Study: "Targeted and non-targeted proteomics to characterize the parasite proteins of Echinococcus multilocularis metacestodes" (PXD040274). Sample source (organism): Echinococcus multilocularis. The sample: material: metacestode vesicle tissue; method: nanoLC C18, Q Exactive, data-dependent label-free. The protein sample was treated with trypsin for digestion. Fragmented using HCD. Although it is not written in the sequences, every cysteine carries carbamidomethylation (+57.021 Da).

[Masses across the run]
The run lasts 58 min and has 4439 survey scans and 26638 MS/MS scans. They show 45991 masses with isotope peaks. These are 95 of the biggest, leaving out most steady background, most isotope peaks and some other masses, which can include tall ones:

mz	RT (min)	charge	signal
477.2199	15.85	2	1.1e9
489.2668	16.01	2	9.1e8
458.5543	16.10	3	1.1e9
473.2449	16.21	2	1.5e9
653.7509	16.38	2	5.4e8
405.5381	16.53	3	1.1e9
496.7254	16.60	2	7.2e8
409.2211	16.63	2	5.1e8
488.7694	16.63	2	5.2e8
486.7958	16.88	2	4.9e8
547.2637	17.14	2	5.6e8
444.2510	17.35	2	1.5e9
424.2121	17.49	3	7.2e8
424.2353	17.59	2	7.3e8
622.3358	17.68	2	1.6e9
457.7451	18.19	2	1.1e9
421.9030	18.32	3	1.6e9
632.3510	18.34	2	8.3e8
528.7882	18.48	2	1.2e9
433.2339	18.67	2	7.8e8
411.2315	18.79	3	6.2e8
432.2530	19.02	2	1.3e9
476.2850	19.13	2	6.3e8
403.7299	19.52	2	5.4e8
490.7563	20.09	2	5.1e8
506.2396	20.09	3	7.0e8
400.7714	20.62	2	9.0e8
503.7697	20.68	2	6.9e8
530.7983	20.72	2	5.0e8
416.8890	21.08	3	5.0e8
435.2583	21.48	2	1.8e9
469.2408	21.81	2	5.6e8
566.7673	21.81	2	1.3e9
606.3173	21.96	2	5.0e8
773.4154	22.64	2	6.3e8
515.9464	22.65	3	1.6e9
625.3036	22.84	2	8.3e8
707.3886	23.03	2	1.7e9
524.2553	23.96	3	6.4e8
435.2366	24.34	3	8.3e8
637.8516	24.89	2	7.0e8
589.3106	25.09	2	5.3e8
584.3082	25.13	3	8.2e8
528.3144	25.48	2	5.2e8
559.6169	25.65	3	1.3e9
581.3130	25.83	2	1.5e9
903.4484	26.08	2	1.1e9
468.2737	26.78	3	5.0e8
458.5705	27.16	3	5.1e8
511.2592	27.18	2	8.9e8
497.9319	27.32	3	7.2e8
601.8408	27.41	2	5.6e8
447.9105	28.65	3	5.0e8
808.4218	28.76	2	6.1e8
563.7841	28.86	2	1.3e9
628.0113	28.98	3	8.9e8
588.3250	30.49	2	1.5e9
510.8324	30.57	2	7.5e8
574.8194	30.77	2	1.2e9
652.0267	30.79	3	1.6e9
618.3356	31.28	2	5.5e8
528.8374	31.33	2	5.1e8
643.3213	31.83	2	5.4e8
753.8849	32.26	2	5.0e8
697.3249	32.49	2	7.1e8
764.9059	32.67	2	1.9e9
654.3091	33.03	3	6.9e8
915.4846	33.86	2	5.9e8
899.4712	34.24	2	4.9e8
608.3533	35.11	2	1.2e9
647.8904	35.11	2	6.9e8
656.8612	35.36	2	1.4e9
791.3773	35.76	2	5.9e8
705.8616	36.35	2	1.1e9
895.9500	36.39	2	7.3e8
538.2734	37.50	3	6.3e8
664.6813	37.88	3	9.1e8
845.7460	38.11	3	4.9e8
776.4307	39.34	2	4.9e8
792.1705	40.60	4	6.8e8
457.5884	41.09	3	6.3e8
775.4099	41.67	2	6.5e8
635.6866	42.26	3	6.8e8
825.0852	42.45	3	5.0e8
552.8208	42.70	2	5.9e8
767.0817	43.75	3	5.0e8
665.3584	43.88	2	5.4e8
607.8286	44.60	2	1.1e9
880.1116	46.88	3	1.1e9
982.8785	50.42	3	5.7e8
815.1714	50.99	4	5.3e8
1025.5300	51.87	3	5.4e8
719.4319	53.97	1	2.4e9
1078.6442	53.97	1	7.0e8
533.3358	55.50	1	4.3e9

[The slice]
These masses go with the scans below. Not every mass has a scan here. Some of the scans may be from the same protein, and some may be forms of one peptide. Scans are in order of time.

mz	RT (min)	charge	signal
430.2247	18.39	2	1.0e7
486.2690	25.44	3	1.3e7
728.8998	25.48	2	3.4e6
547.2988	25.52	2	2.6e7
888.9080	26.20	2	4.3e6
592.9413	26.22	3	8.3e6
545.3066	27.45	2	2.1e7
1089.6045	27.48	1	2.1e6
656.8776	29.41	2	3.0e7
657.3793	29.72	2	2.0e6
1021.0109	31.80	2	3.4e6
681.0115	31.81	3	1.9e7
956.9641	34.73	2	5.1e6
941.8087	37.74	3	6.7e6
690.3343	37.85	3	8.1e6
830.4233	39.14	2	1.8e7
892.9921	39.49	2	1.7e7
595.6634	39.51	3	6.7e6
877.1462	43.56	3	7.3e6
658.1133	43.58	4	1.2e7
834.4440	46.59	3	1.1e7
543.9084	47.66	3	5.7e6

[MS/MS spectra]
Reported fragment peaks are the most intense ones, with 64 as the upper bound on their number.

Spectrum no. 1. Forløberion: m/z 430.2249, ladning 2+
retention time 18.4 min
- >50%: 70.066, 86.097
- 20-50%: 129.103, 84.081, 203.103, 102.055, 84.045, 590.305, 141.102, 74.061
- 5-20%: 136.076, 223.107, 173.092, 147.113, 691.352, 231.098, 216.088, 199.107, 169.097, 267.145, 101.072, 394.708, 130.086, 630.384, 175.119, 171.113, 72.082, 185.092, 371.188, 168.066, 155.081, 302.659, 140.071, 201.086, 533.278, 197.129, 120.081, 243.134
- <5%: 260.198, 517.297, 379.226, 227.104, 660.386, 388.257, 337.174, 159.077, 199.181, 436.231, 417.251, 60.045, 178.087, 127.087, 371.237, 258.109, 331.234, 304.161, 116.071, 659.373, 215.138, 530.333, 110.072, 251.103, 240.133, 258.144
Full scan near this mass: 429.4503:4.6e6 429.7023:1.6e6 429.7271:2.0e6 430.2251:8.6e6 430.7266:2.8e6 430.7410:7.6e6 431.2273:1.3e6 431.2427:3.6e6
Assigned peaks:
175.119	y1 +R
436.231	y3 +FN
533.278	y4 +P
267.145	y4(2+)
590.305	y5 +G
691.352	y6 +T
394.708	y7(2+) +P
169.097	b2 +AP
337.174	y6-H2O(2+)
141.102	a2
70.066	imm(P)
74.061	imm(T)
120.081	imm(F)
Leading candidate: APTGPFNR (99%)

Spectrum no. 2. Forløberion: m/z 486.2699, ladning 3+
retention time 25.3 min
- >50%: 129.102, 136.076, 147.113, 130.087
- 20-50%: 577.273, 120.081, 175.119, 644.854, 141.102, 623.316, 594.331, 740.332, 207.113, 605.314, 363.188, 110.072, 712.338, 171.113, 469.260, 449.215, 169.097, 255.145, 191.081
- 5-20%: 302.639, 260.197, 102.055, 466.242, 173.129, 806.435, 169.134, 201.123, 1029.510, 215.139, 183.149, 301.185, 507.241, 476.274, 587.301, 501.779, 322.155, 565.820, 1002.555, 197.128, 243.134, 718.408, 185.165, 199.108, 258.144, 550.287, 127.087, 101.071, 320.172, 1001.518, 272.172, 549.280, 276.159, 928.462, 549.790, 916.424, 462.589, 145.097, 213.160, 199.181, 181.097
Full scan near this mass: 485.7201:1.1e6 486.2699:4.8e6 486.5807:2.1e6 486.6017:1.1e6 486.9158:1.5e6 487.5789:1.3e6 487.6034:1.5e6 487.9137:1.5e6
Assigned peaks:
147.113	y1 +K
260.197	y2 +I
565.820	y9(2+)
594.331	y10(2+) +G
644.854	y11(2+) +T
462.589	y12(3+) +P
169.097	b2 +AP
129.102	y1-H2O
130.087	y1-NH3
141.102	a2
102.055	imm(E)
120.081	imm(F)
Leading candidate: APTGPFNRENLIK (90%)
Likely interfering peptide: RYEQYIELSEK, 3+, precursor 486.58. Ions: b2 320.172, y3 363.188, b3 449.215, y4 476.274, b4 577.273, y5 605.314, b5 740.332

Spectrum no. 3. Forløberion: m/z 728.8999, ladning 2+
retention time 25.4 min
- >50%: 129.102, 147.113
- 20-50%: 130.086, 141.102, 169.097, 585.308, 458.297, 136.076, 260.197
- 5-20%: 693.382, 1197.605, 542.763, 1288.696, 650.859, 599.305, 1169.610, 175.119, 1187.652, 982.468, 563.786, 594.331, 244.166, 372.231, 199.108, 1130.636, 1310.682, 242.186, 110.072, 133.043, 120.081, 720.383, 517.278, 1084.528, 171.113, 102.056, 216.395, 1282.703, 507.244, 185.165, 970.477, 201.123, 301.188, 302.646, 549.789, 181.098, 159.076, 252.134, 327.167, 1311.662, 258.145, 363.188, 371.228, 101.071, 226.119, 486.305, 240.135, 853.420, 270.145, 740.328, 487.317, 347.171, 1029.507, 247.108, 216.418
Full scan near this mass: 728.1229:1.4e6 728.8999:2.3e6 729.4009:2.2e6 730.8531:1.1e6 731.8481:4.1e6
Same neutral mass as scan 2, in a different charge state and at about the same time. Shared peaks include that scan's b2, y1, y2 and y10(2+).
Assigned peaks:
147.113	y1 +K
260.197	y2 +I
1130.636	y9
1187.652	y10 +G
594.331	y10(2+)
1288.696	y11 +T
693.382	y12(2+) +P
169.097	b2 +AP
270.145	b3 +T
327.167	b4 +G
970.477	b9
1084.528	b10 +N
542.763	b10(2+)
1197.605	b11 +L
599.305	b11(2+)
1310.682	b12 +I
129.102	y1-H2O
130.086	y1-NH3
242.186	y2-H2O
252.134	b3-H2O
141.102	a2
1169.610	a11
720.383	p-NH3(2+)
159.076	internal-TG
171.113	internal-PT-CO
181.098	internal-PT-H2O
199.108	internal-PT
102.056	imm(E)
120.081	imm(F)
Leading candidate: APTGPFNRENLIK (99%)

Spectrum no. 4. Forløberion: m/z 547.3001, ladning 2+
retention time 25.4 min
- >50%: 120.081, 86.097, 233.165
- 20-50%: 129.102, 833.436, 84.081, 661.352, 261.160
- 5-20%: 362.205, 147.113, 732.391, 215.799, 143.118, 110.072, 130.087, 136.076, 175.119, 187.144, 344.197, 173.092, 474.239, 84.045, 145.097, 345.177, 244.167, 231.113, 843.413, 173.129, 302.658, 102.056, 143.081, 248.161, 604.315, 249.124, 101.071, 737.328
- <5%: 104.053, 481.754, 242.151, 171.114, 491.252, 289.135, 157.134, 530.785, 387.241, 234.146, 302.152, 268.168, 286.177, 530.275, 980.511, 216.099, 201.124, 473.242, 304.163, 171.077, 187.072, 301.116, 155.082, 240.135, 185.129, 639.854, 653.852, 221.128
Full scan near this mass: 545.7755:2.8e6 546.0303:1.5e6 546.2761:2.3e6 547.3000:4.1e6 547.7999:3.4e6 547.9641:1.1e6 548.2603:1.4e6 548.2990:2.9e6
Assigned peaks:
147.113	y1 +K
248.161	y2 +T
661.352	y6
833.436	y8 +TA
980.511	y9 +F
261.160	b2 +LF
362.205	b3 +T
732.391	b7
129.102	y1-H2O
130.087	y1-NH3
345.177	y3-NH3
481.754	y9-H2O(2+)
344.197	b3-H2O
233.165	a2
143.118	internal-LG-CO
145.097	internal-TA-CO
155.082	internal-TA-H2O
157.134	internal-AL-CO
171.114	internal-LG
173.092	internal-TA
185.129	internal-AL
187.072	internal-GE
216.099	internal-NT
221.128	internal-FT-CO
231.113	internal-FT-H2O
242.151	internal-ALG
249.124	internal-FT
268.168	internal-TAL-H2O
286.177	internal-TAL
301.116	internal-GEN
84.045	imm(E-H2O)
84.081	imm(K-NH3)
86.097	imm(L/I)
102.056	imm(E)
120.081	imm(F)
Leading candidate: LFTALGENTK (99%)

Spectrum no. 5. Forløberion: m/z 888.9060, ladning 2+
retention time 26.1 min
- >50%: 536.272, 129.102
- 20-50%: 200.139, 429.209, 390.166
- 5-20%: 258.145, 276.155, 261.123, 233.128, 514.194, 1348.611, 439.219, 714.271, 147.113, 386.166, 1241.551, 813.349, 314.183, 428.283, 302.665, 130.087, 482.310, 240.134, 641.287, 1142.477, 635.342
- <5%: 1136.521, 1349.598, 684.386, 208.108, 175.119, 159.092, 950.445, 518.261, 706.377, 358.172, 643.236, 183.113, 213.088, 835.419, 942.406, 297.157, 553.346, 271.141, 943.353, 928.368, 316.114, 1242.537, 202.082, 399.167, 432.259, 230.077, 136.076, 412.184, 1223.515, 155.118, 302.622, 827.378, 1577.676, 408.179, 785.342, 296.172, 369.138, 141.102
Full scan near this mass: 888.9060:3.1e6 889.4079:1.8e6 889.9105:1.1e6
Assigned peaks:
147.113	y1 +K
276.155	y2 +E
439.219	y3 +Y
536.272	y4 +P
635.342	y5 +V
706.377	y6 +A
835.419	y7 +E
950.445	y8 +D
1136.521	y9 +W
1348.611	y11 +PD
1577.676	y13 +ND
200.139	b2 +AK
314.183	b3 +N
429.209	b4 +D
641.287	b6 +PD
827.378	b7 +W
942.406	b8 +D
1142.477	b10 +EA
1241.551	b11 +V
129.102	y1-H2O
130.087	y1-NH3
258.145	y2-H2O
518.261	y4-H2O
183.113	b2-NH3
296.172	b3-H2O
297.157	b3-NH3
412.184	b4-NH3
202.082	internal-ND-CO
213.088	internal-DP
230.077	internal-ND
233.128	internal-PY-CO
261.123	internal-PY
316.114	internal-DEA
358.172	internal-KND
390.166	internal-PYE
399.167	internal-PDW
514.194	internal-DPDW
643.236	internal-PDWDE
714.271	internal-PDWDEA
136.076	imm(Y)
159.092	imm(W)
Leading candidate: AKNDPDWDEAVPYEK (99%)

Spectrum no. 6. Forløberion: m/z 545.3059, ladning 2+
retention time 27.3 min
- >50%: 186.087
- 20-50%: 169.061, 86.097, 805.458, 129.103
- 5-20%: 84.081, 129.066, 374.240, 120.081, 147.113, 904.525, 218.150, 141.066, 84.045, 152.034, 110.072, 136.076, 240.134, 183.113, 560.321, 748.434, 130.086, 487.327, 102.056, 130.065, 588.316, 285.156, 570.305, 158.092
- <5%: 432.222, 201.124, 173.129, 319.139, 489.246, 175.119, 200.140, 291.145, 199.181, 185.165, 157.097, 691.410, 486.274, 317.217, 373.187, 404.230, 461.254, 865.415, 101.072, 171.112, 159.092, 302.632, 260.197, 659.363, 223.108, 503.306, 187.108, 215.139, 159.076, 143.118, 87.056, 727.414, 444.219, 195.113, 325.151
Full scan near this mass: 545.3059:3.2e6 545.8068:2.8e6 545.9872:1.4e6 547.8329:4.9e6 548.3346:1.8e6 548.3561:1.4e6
Assigned peaks:
147.113	y1 +K
218.150	y2 +A
317.217	y3 +V
374.240	y4 +G
487.327	y5 +L
691.410	y7 +GF
748.434	y8 +G
805.458	y9 +G
904.525	y10 +V
186.087	b2 +GQ
285.156	b3 +V
129.103	y1-H2O
130.086	y1-NH3
200.140	y2-H2O
201.124	y2-NH3
169.061	b2-NH3
325.151	b4-NH3
158.092	a2
143.118	internal-LG-CO
157.097	internal-VG
171.112	internal-LG
319.139	internal-GGGF
84.045	imm(Q-NH3)
84.081	imm(K-NH3)
86.097	imm(L/I)
101.072	imm(Q)
120.081	imm(F)
Leading candidate: GQVGGGFLGVAK (99%)

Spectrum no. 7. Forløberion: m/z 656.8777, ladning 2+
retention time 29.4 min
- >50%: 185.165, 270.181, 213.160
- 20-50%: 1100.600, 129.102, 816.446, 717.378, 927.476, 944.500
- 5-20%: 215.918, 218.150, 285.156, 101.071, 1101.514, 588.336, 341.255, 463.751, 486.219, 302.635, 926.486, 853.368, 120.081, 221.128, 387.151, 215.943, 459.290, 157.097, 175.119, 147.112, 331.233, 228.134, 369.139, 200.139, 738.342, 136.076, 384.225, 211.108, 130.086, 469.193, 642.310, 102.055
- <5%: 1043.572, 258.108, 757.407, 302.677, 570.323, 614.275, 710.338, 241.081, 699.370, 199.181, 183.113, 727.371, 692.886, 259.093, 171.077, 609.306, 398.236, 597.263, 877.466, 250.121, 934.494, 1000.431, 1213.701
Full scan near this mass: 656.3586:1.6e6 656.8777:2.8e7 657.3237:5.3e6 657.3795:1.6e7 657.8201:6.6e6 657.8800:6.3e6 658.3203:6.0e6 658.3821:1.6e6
Assigned peaks:
147.112	y1 +K
218.150	y2 +A
331.233	y3 +I
459.290	y4 +Q
588.336	y5 +E
717.378	y6 +E
816.446	y7 +V
944.500	y8 +Q
1043.572	y9 +V
1100.600	y10 +G
213.160	b2 +VL
270.181	b3 +G
129.102	y1-H2O
130.086	y1-NH3
200.139	y2-H2O
570.323	y5-H2O
699.370	y6-H2O
926.486	y8-H2O
927.476	y8-NH3
463.751	y8-H2O(2+)
185.165	a2
157.097	internal-GV
228.134	internal-VQ
241.081	internal-EE-H2O
258.108	internal-EQ
259.093	internal-EE
285.156	internal-GVQ
369.139	internal-EEQ-H2O
384.225	internal-GVQV
387.151	internal-EEQ
486.219	internal-QVEE
101.071	imm(Q)
102.055	imm(E)
Leading candidate: VLGVQVEEQIAK (99%)

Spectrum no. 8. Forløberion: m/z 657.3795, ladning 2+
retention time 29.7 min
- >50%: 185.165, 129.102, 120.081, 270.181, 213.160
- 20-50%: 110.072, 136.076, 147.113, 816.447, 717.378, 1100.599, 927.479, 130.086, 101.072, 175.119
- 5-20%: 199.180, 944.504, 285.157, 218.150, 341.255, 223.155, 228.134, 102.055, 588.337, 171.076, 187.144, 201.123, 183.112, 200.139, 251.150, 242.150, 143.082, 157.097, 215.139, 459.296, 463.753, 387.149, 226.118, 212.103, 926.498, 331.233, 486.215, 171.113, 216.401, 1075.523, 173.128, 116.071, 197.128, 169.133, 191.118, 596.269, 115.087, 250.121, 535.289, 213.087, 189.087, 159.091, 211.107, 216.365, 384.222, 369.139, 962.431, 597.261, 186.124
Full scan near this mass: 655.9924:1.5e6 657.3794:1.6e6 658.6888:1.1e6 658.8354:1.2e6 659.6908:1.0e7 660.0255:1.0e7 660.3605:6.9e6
Assigned peaks:
147.113	y1 +K
218.150	y2 +A
331.233	y3 +I
459.296	y4 +Q
588.337	y5 +E
717.378	y6 +E
816.447	y7 +V
944.504	y8 +Q
1100.599	y10 +GV
213.160	b2 +VL
270.181	b3 +G
129.102	y1-H2O
130.086	y1-NH3
200.139	y2-H2O
201.123	y2-NH3
926.498	y8-H2O
927.479	y8-NH3
463.753	y8-H2O(2+)
185.165	a2
157.097	internal-GV
171.113	internal-LG
228.134	internal-VQ
242.150	internal-QI
285.157	internal-GVQ
369.139	internal-EEQ-H2O
384.222	internal-GVQV
387.149	internal-EEQ
101.072	imm(Q)
102.055	imm(E)
Leading candidate: VLGVQVEEQIAK picked at isotope +1 (99%)

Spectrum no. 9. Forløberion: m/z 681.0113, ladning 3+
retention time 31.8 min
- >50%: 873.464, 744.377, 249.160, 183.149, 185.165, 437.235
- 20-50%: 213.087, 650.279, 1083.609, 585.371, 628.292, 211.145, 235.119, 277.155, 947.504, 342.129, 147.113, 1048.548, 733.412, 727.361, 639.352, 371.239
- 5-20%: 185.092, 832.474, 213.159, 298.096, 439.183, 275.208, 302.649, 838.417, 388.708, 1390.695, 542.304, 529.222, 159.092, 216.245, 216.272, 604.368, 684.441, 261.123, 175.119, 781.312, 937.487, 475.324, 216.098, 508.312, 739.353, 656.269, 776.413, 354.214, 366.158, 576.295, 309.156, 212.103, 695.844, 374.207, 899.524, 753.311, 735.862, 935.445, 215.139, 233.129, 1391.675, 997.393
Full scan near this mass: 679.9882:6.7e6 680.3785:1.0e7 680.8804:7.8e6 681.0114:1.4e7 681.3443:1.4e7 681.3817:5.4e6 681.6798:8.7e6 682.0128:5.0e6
Assigned peaks:
147.113	y1 +K
275.208	y2 +K
475.324	y4 +SI
604.368	y5 +E
733.412	y6 +E
832.474	y7 +V
947.504	y8 +D
1048.548	y9 +T
1390.695	y12 +PNM
695.844	y12(2+)
744.377	y13(2+) +P
213.159	b2 +IV
735.862	y13-NH3(2+)
185.165	a2
309.156	internal-PPN
342.129	internal-PDE
439.183	internal-PDEP
650.279	internal-PDEPPN
656.269	internal-PPNMTD
Leading candidate: IVPDEPPNMTDVEESIKK (99%)
Likely interfering peptide: IYPLPHMYVVK, 2+, precursor 680.38. Ions: b2 277.155, b3 374.207, y4 508.312, y5 639.352, y6 776.413, y7 873.464, y9 1083.609

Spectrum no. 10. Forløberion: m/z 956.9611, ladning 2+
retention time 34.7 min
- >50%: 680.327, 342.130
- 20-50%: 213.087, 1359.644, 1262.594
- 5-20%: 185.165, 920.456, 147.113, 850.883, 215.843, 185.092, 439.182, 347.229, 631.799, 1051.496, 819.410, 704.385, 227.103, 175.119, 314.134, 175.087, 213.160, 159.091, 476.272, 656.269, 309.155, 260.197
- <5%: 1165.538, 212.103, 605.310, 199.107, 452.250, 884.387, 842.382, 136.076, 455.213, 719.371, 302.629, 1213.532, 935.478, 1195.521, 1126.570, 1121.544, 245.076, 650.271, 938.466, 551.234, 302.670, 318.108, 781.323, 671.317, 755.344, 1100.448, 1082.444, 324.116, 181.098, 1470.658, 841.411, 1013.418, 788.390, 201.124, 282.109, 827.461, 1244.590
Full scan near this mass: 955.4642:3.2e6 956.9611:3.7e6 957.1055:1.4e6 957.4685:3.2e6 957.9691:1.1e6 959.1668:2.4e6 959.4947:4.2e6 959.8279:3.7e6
Compared with scan 9, this peptide measures about 128.10 Da lighter. The peaks in common include that scan's b2 and y1. Moved by the same mass: scan 9's y4 to 347.229 (y3 here), y5 to 476.272 (y4 here), y6 to 605.310 (y5 here), y7 to 704.385 (y6 here), y8 to 819.410 (y7 here).
Assigned peaks:
147.113	y1 +K
260.197	y2 +I
347.229	y3 +S
476.272	y4 +E
605.310	y5 +E
704.385	y6 +V
819.410	y7 +D
920.456	y8 +T
1051.496	y9 +M
1165.538	y10 +N
1262.594	y11 +P
631.799	y11(2+)
1359.644	y12 +P
680.327	y12(2+)
850.883	y15(2+) +PDE
213.160	b2 +IV
1244.590	y11-H2O
671.317	y12-H2O(2+)
842.382	y15-NH3(2+)
185.165	a2
185.092	internal-PD-CO
199.107	internal-EP-CO
201.124	internal-SI
212.103	internal-PN
213.087	internal-PD
227.103	internal-EP
245.076	internal-DE
309.155	internal-PPN
324.116	internal-PDE-H2O
342.130	internal-PDE
439.182	internal-PDEP
656.269	internal-PPNMTD
Leading candidate: IVPDEPPNMTDVEESIK (99%)

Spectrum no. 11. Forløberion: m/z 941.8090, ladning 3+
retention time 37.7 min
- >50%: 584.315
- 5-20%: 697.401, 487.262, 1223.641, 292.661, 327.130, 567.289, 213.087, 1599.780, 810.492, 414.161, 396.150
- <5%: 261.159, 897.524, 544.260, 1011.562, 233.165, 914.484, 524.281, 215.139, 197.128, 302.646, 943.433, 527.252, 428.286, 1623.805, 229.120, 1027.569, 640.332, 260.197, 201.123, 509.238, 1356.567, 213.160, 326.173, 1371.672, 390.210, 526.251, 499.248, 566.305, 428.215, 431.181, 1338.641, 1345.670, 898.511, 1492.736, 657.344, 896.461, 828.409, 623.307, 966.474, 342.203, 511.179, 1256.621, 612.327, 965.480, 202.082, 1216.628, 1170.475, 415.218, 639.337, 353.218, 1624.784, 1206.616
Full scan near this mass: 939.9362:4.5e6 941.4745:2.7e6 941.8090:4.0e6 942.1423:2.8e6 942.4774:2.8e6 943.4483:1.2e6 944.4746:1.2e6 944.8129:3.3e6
Assigned peaks:
390.210	y3 +SQR
487.262	y4 +P
584.315	y5 +P
292.661	y5(2+)
697.401	y6 +L
810.492	y7 +L
897.524	y8 +S
1011.562	y9 +N
1223.641	y11 +PD
612.327	y11(2+)
215.139	b2 +LT
415.218	b4 +EA
544.260	b5 +E
657.344	b6 +I
914.484	b8 +KE
1027.569	b9 +L
1371.672	b12 +NDD
1599.780	b14 +ID
566.305	y5-H2O
567.289	y5-NH3
1206.616	y11-NH3
197.128	b2-H2O
326.173	b3-H2O
526.251	b5-H2O
639.337	b6-H2O
896.461	b8-H2O
201.123	internal-SL
202.082	internal-NS
213.087	internal-DP
229.120	internal-DI
327.130	internal-PDN
414.161	internal-PDNS
431.181	internal-TEAE
640.332	internal-PDNSLL
527.252	b5-H2O+i
Leading candidate: LTEAEIKELNDDIDPDNSLLPPSQR picked at isotope +1 (99%)

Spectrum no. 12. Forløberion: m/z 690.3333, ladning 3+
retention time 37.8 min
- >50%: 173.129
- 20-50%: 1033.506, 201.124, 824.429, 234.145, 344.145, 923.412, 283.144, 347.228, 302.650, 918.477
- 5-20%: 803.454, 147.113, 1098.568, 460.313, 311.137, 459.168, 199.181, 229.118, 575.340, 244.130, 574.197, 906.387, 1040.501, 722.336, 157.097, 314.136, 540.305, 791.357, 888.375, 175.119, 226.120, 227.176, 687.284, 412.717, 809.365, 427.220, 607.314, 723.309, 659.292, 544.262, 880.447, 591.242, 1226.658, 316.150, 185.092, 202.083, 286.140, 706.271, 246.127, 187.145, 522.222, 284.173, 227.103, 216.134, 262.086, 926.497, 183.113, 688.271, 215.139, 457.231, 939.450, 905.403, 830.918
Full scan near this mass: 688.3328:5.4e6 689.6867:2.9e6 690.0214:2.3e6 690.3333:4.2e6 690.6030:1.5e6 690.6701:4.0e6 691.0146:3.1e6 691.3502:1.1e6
Assigned peaks:
147.113	y1 +K
234.145	y2 +S
347.228	y3 +L
460.313	y4 +L
575.340	y5 +D
803.454	y7 +ID
918.477	y8 +D
1033.506	y9 +D
201.124	b2 +SL
316.150	b3 +D
607.314	b5 +KY
722.336	b6 +D
809.365	b7 +S
923.412	b8 +N
216.134	y2-H2O
183.113	b2-H2O
427.220	b4-NH3
791.357	b7-H2O
905.403	b8-H2O
906.387	b8-NH3
173.129	a2
199.181	internal-LL-CO
202.083	internal-SN
227.176	internal-LL
229.118	internal-LD
244.130	internal-DK
344.145	internal-IDD
457.231	internal-IDDI
522.222	internal-DKYD
Leading candidate: SLDKYDSNIDDIDDLLSK (99%)

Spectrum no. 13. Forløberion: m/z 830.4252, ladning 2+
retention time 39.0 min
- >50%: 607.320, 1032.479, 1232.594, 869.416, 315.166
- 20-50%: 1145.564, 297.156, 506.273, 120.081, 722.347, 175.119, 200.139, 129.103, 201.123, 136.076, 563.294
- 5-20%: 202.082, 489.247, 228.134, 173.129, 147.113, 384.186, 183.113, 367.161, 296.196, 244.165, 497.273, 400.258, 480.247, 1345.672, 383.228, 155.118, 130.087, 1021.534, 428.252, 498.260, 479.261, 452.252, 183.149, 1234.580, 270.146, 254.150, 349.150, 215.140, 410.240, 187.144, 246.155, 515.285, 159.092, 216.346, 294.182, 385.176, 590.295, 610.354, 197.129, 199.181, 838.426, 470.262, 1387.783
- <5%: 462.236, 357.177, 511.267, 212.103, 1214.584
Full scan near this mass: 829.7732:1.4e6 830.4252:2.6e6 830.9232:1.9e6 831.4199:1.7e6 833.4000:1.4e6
Assigned peaks:
175.119	y1 +R
246.155	y2 +A
506.273	y4 +PY
607.320	y5 +T
722.347	y6 +D
869.416	y7 +F
1032.479	y8 +Y
1145.564	y9 +L
1232.594	y10 +S
1345.672	y11 +L
201.123	b2 +LS
315.166	b3 +N
428.252	b4 +L
515.285	b5 +S
489.247	y4-NH3
590.295	y5-NH3
1214.584	y10-H2O
183.113	b2-H2O
297.156	b3-H2O
410.240	b4-H2O
497.273	b5-H2O
498.260	b5-NH3
610.354	b6-H2O
173.129	a2
400.258	a4
200.139	internal-NL-CO
202.082	internal-SN
228.134	internal-NL
120.081	imm(F)
136.076	imm(Y)
Leading candidate: LSNLSLYFDTPYAR (99%)

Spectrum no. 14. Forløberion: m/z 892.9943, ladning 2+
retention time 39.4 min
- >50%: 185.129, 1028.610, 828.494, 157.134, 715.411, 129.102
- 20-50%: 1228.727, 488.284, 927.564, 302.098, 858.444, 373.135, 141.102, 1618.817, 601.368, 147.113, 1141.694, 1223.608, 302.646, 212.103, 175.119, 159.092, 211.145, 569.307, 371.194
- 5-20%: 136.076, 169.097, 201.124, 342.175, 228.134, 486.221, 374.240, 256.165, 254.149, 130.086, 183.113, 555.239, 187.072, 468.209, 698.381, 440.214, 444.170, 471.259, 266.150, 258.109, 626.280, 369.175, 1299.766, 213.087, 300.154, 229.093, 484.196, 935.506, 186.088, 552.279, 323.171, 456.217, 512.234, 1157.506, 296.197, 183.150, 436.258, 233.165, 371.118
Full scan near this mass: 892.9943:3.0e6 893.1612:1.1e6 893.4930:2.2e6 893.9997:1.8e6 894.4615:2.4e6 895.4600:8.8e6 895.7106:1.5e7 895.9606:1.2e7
Assigned peaks:
147.113	y1 +K
374.240	y3 +NI
488.284	y4 +N
601.368	y5 +L
715.411	y6 +N
828.494	y7 +L
927.564	y8 +V
1028.610	y9 +T
1141.694	y10 +L
1228.727	y11 +S
1299.766	y12 +A
185.129	b2 +LA
256.165	b3 +A
371.194	b4 +D
486.221	b5 +D
129.102	y1-H2O
130.086	y1-NH3
471.259	y4-NH3
698.381	y6-NH3
468.209	b5-H2O
626.280	b7-H2O
157.134	a2
183.113	internal-SL-H2O
187.072	internal-AD
201.124	internal-SL
228.134	internal-LN
229.093	internal-NN
258.109	internal-AAD
302.098	internal-ADD
342.175	internal-NLN
373.135	internal-AADD
456.217	internal-NLNN
Leading candidate: LAADDASLTVLNLNNIK (99%)

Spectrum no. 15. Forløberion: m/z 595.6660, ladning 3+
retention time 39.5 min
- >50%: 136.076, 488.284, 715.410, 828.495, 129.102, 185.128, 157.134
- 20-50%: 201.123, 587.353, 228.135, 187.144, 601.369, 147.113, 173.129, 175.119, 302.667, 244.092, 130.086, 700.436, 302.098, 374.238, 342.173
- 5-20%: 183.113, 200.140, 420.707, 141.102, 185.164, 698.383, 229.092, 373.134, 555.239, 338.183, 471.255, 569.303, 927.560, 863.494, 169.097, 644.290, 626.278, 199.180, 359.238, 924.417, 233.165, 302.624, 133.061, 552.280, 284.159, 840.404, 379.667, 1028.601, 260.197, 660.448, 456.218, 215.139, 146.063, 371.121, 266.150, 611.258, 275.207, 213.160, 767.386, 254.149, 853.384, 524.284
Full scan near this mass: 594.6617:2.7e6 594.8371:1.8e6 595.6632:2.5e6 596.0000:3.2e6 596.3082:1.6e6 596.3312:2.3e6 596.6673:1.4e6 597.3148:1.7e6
Same neutral mass as scan 14, at another charge and at about the same time. Shared peaks include that scan's b2, y1, y3, y4, y5, y6, y7 and y8.
Assigned peaks:
147.113	y1 +K
260.197	y2 +I
374.238	y3 +N
488.284	y4 +N
601.369	y5 +L
715.410	y6 +N
828.495	y7 +L
927.560	y8 +V
185.128	b2 +LA
644.290	b7
129.102	y1-H2O
130.086	y1-NH3
471.255	y4-NH3
698.383	y6-NH3
626.278	b7-H2O
840.404	b9-H2O
157.134	a2
302.098	internal-ADD
373.134	internal-AADD
456.218	internal-NLNN
Leading candidate: LAADDASLTVLNLNNIK (99%)

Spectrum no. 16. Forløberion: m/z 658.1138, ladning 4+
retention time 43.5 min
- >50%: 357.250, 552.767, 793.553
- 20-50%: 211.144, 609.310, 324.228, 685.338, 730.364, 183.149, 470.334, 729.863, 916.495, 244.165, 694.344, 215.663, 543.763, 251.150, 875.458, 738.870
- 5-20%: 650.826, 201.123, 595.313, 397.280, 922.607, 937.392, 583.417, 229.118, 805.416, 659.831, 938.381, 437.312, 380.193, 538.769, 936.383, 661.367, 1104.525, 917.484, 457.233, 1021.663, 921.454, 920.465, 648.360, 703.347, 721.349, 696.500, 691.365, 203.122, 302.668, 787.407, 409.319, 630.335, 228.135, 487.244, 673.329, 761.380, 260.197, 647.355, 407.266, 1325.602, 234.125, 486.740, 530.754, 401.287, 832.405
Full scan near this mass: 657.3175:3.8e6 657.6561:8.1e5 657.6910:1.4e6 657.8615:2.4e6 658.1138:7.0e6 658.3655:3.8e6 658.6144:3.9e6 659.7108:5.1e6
Assigned peaks:
260.197	y2 +LK
357.250	y3 +P
470.334	y4 +L
583.417	y5 +L
696.500	y6 +L
793.553	y7 +P
397.280	y7(2+)
1021.663	y9 +VE
251.150	b2 +LH
380.193	b3 +E
630.335	b5 +LH
761.380	b6 +M
832.405	b7 +A
1104.525	b10 +GTN
552.767	b10(2+)
609.310	b11(2+) +L
659.831	b12(2+) +T
703.347	b13(2+) +S
738.870	b14(2+) +A
486.740	b9-H2O(2+)
543.763	b10-H2O(2+)
650.826	b12-H2O(2+)
694.344	b13-H2O(2+)
729.863	b14-H2O(2+)
183.149	internal-PL-CO
201.123	internal-VE-CO
211.144	internal-PL
228.135	internal-NL
229.118	internal-VE
324.228	internal-PLL
437.312	internal-PLLL
487.244	b9-H2O(2+)+i
730.364	b14-H2O(2+)+i
Leading candidate: LHELHMAGTNLTSAMVEPLLLPLK picked at isotope +1 (99%)

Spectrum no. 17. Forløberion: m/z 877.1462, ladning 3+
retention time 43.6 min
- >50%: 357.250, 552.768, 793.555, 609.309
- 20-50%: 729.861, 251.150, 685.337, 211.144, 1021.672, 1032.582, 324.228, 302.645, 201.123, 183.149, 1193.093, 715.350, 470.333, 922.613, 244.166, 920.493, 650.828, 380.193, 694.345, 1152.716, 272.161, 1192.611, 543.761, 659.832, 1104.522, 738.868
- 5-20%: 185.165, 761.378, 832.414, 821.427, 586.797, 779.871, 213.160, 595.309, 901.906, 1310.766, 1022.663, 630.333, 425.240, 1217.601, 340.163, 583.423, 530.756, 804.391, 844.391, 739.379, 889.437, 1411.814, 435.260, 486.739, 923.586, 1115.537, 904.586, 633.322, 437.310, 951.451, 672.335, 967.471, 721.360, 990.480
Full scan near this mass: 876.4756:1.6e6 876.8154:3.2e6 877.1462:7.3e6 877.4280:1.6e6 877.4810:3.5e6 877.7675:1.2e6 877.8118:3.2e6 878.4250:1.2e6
Assigned peaks:
357.250	y3 +PLK
470.333	y4 +L
583.423	y5 +L
793.555	y7 +PL
1021.672	y9 +VE
1152.716	y10 +M
1310.766	y12 +SA
1411.814	y13 +T
251.150	b2 +LH
380.193	b3 +E
630.333	b5 +LH
761.378	b6 +M
832.414	b7 +A
889.437	b8 +G
990.480	b9 +T
1104.522	b10 +N
552.768	b10(2+)
1217.601	b11 +L
609.309	b11(2+)
659.832	b12(2+) +T
738.868	b14(2+) +SA
804.391	b15(2+) +M
904.586	y8-H2O
486.739	b9-H2O(2+)
543.761	b10-H2O(2+)
650.828	b12-H2O(2+)
694.345	b13-H2O(2+)
729.861	b14-H2O(2+)
183.149	internal-PL-CO
211.144	internal-PL
324.228	internal-PLL
437.310	internal-PLLL
Leading candidate: LHELHMAGTNLTSAMVEPLLLPLK picked at isotope +1 (99%)

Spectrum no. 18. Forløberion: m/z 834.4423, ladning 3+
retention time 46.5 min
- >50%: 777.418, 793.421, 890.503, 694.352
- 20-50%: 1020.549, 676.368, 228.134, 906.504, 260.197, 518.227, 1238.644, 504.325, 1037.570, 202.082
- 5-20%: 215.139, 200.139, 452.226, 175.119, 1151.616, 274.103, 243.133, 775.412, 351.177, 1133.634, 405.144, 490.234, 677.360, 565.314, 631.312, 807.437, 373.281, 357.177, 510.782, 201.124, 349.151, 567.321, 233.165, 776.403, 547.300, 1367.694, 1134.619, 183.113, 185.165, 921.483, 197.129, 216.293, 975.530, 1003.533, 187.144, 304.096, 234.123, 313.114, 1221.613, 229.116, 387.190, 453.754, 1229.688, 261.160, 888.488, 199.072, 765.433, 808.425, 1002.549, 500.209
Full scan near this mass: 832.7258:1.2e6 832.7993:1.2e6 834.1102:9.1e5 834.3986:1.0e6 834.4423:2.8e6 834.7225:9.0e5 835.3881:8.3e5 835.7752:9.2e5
Assigned peaks:
260.197	y2 +LK
373.281	y3 +I
187.144	y3(2+)
504.325	y4 +M
676.368	y6 +GD
777.418	y7 +T
890.503	y8 +I
1037.570	y9 +F
1151.616	y10 +N
1238.644	y11 +S
1367.694	y12 +E
351.177	b3 +VNH
452.226	b4 +T
565.314	b5 +L
694.352	b6 +E
793.421	b7 +V
906.504	b8 +L
453.754	b8(2+)
1020.549	b9 +N
510.782	b9(2+)
1133.634	b10 +L
567.321	b10(2+)
1221.613	y11-NH3
547.300	b5-H2O
775.412	b7-H2O
888.488	b8-H2O
197.129	internal-TL-H2O
200.139	internal-LN-CO
202.082	internal-SN
215.139	internal-TL
228.134	internal-LN
233.165	internal-FI-CO
243.133	internal-LE
261.160	internal-FI
274.103	internal-TGD
304.096	internal-GDM
349.151	internal-SNF
357.177	internal-NLE
387.190	internal-ITGD
405.144	internal-TGDM
Leading candidate: VNHTLEVLNLESNFITGDMILK picked at isotope +1 (99%)

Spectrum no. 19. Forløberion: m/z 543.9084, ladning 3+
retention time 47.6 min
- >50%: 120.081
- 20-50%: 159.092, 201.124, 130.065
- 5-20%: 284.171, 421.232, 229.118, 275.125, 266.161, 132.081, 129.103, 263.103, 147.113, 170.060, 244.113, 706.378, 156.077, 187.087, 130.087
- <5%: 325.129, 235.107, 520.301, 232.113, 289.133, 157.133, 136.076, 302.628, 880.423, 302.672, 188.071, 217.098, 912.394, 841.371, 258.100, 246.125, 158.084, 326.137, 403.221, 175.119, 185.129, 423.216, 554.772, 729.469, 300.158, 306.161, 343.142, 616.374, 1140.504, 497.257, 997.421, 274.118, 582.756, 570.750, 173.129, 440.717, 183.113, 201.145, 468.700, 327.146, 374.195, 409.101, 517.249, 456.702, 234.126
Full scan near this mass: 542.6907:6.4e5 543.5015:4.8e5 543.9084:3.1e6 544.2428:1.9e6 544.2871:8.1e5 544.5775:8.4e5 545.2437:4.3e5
Assigned peaks: none made
Leading candidate: not identified

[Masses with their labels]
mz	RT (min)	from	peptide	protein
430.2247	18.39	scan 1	APTGPFNR	Tropomodulin (A0A068YHK1)
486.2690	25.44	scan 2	APTGPFNRENLIK	Tropomodulin (A0A068YHK1)
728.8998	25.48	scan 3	APTGPFNRENLIK	Tropomodulin (A0A068YHK1)
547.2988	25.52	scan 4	LFTALGENTK	Tropomodulin (A0A068YHK1)
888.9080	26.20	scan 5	AKNDPDWDEAVPYEK	Tropomodulin (A0A068YHK1)
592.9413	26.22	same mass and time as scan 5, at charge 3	AKNDPDWDEAVPYEK	Tropomodulin (A0A068YHK1)
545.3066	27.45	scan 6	GQVGGGFLGVAK	Tropomodulin (A0A068YHK1)
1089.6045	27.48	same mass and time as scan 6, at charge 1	GQVGGGFLGVAK	Tropomodulin (A0A068YHK1)
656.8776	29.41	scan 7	VLGVQVEEQIAK	Tropomodulin (A0A068YHK1)
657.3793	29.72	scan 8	VLGVQVEEQIAK picked at isotope +1	Tropomodulin (A0A068YHK1)
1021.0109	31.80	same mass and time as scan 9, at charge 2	IVPDEPPNMTDVEESIKK	Tropomodulin (A0A068YHK1)
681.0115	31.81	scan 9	IVPDEPPNMTDVEESIKK	Tropomodulin (A0A068YHK1)
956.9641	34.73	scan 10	IVPDEPPNMTDVEESIK	Tropomodulin (A0A068YHK1)
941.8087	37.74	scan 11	LTEAEIKELNDDIDPDNSLLPPSQR picked at isotope +1	Tropomodulin (A0A068YHK1)
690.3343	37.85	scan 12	SLDKYDSNIDDIDDLLSK	Tropomodulin (A0A068YHK1)
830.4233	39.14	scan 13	LSNLSLYFDTPYAR	Tropomodulin (A0A068YHK1)
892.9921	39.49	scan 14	LAADDASLTVLNLNNIK	Tropomodulin (A0A068YHK1)
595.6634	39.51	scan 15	LAADDASLTVLNLNNIK	Tropomodulin (A0A068YHK1)
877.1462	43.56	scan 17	LHELHMAGTNLTSAMVEPLLLPLK picked at isotope +1	Tropomodulin (A0A068YHK1)
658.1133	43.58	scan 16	LHELHMAGTNLTSAMVEPLLLPLK picked at isotope +1	Tropomodulin (A0A068YHK1)
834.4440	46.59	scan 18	VNHTLEVLNLESNFITGDMILK picked at isotope +1	Tropomodulin (A0A068YHK1)
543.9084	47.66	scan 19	not assigned	-

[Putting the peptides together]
- Scans 1, 2, 3, 4, 5, 6, 7, 8, 9, 10, 11, 12, 13, 14, 15, 16, 17 and 18: 14 peptides of Tropomodulin (EmuJ_000937700, A0A068YHK1). These scans cover residues 10-52, 60-72, 78-92, 165-176, 182-216, 226-281, 305-316 and 324-337 of its 468 residues.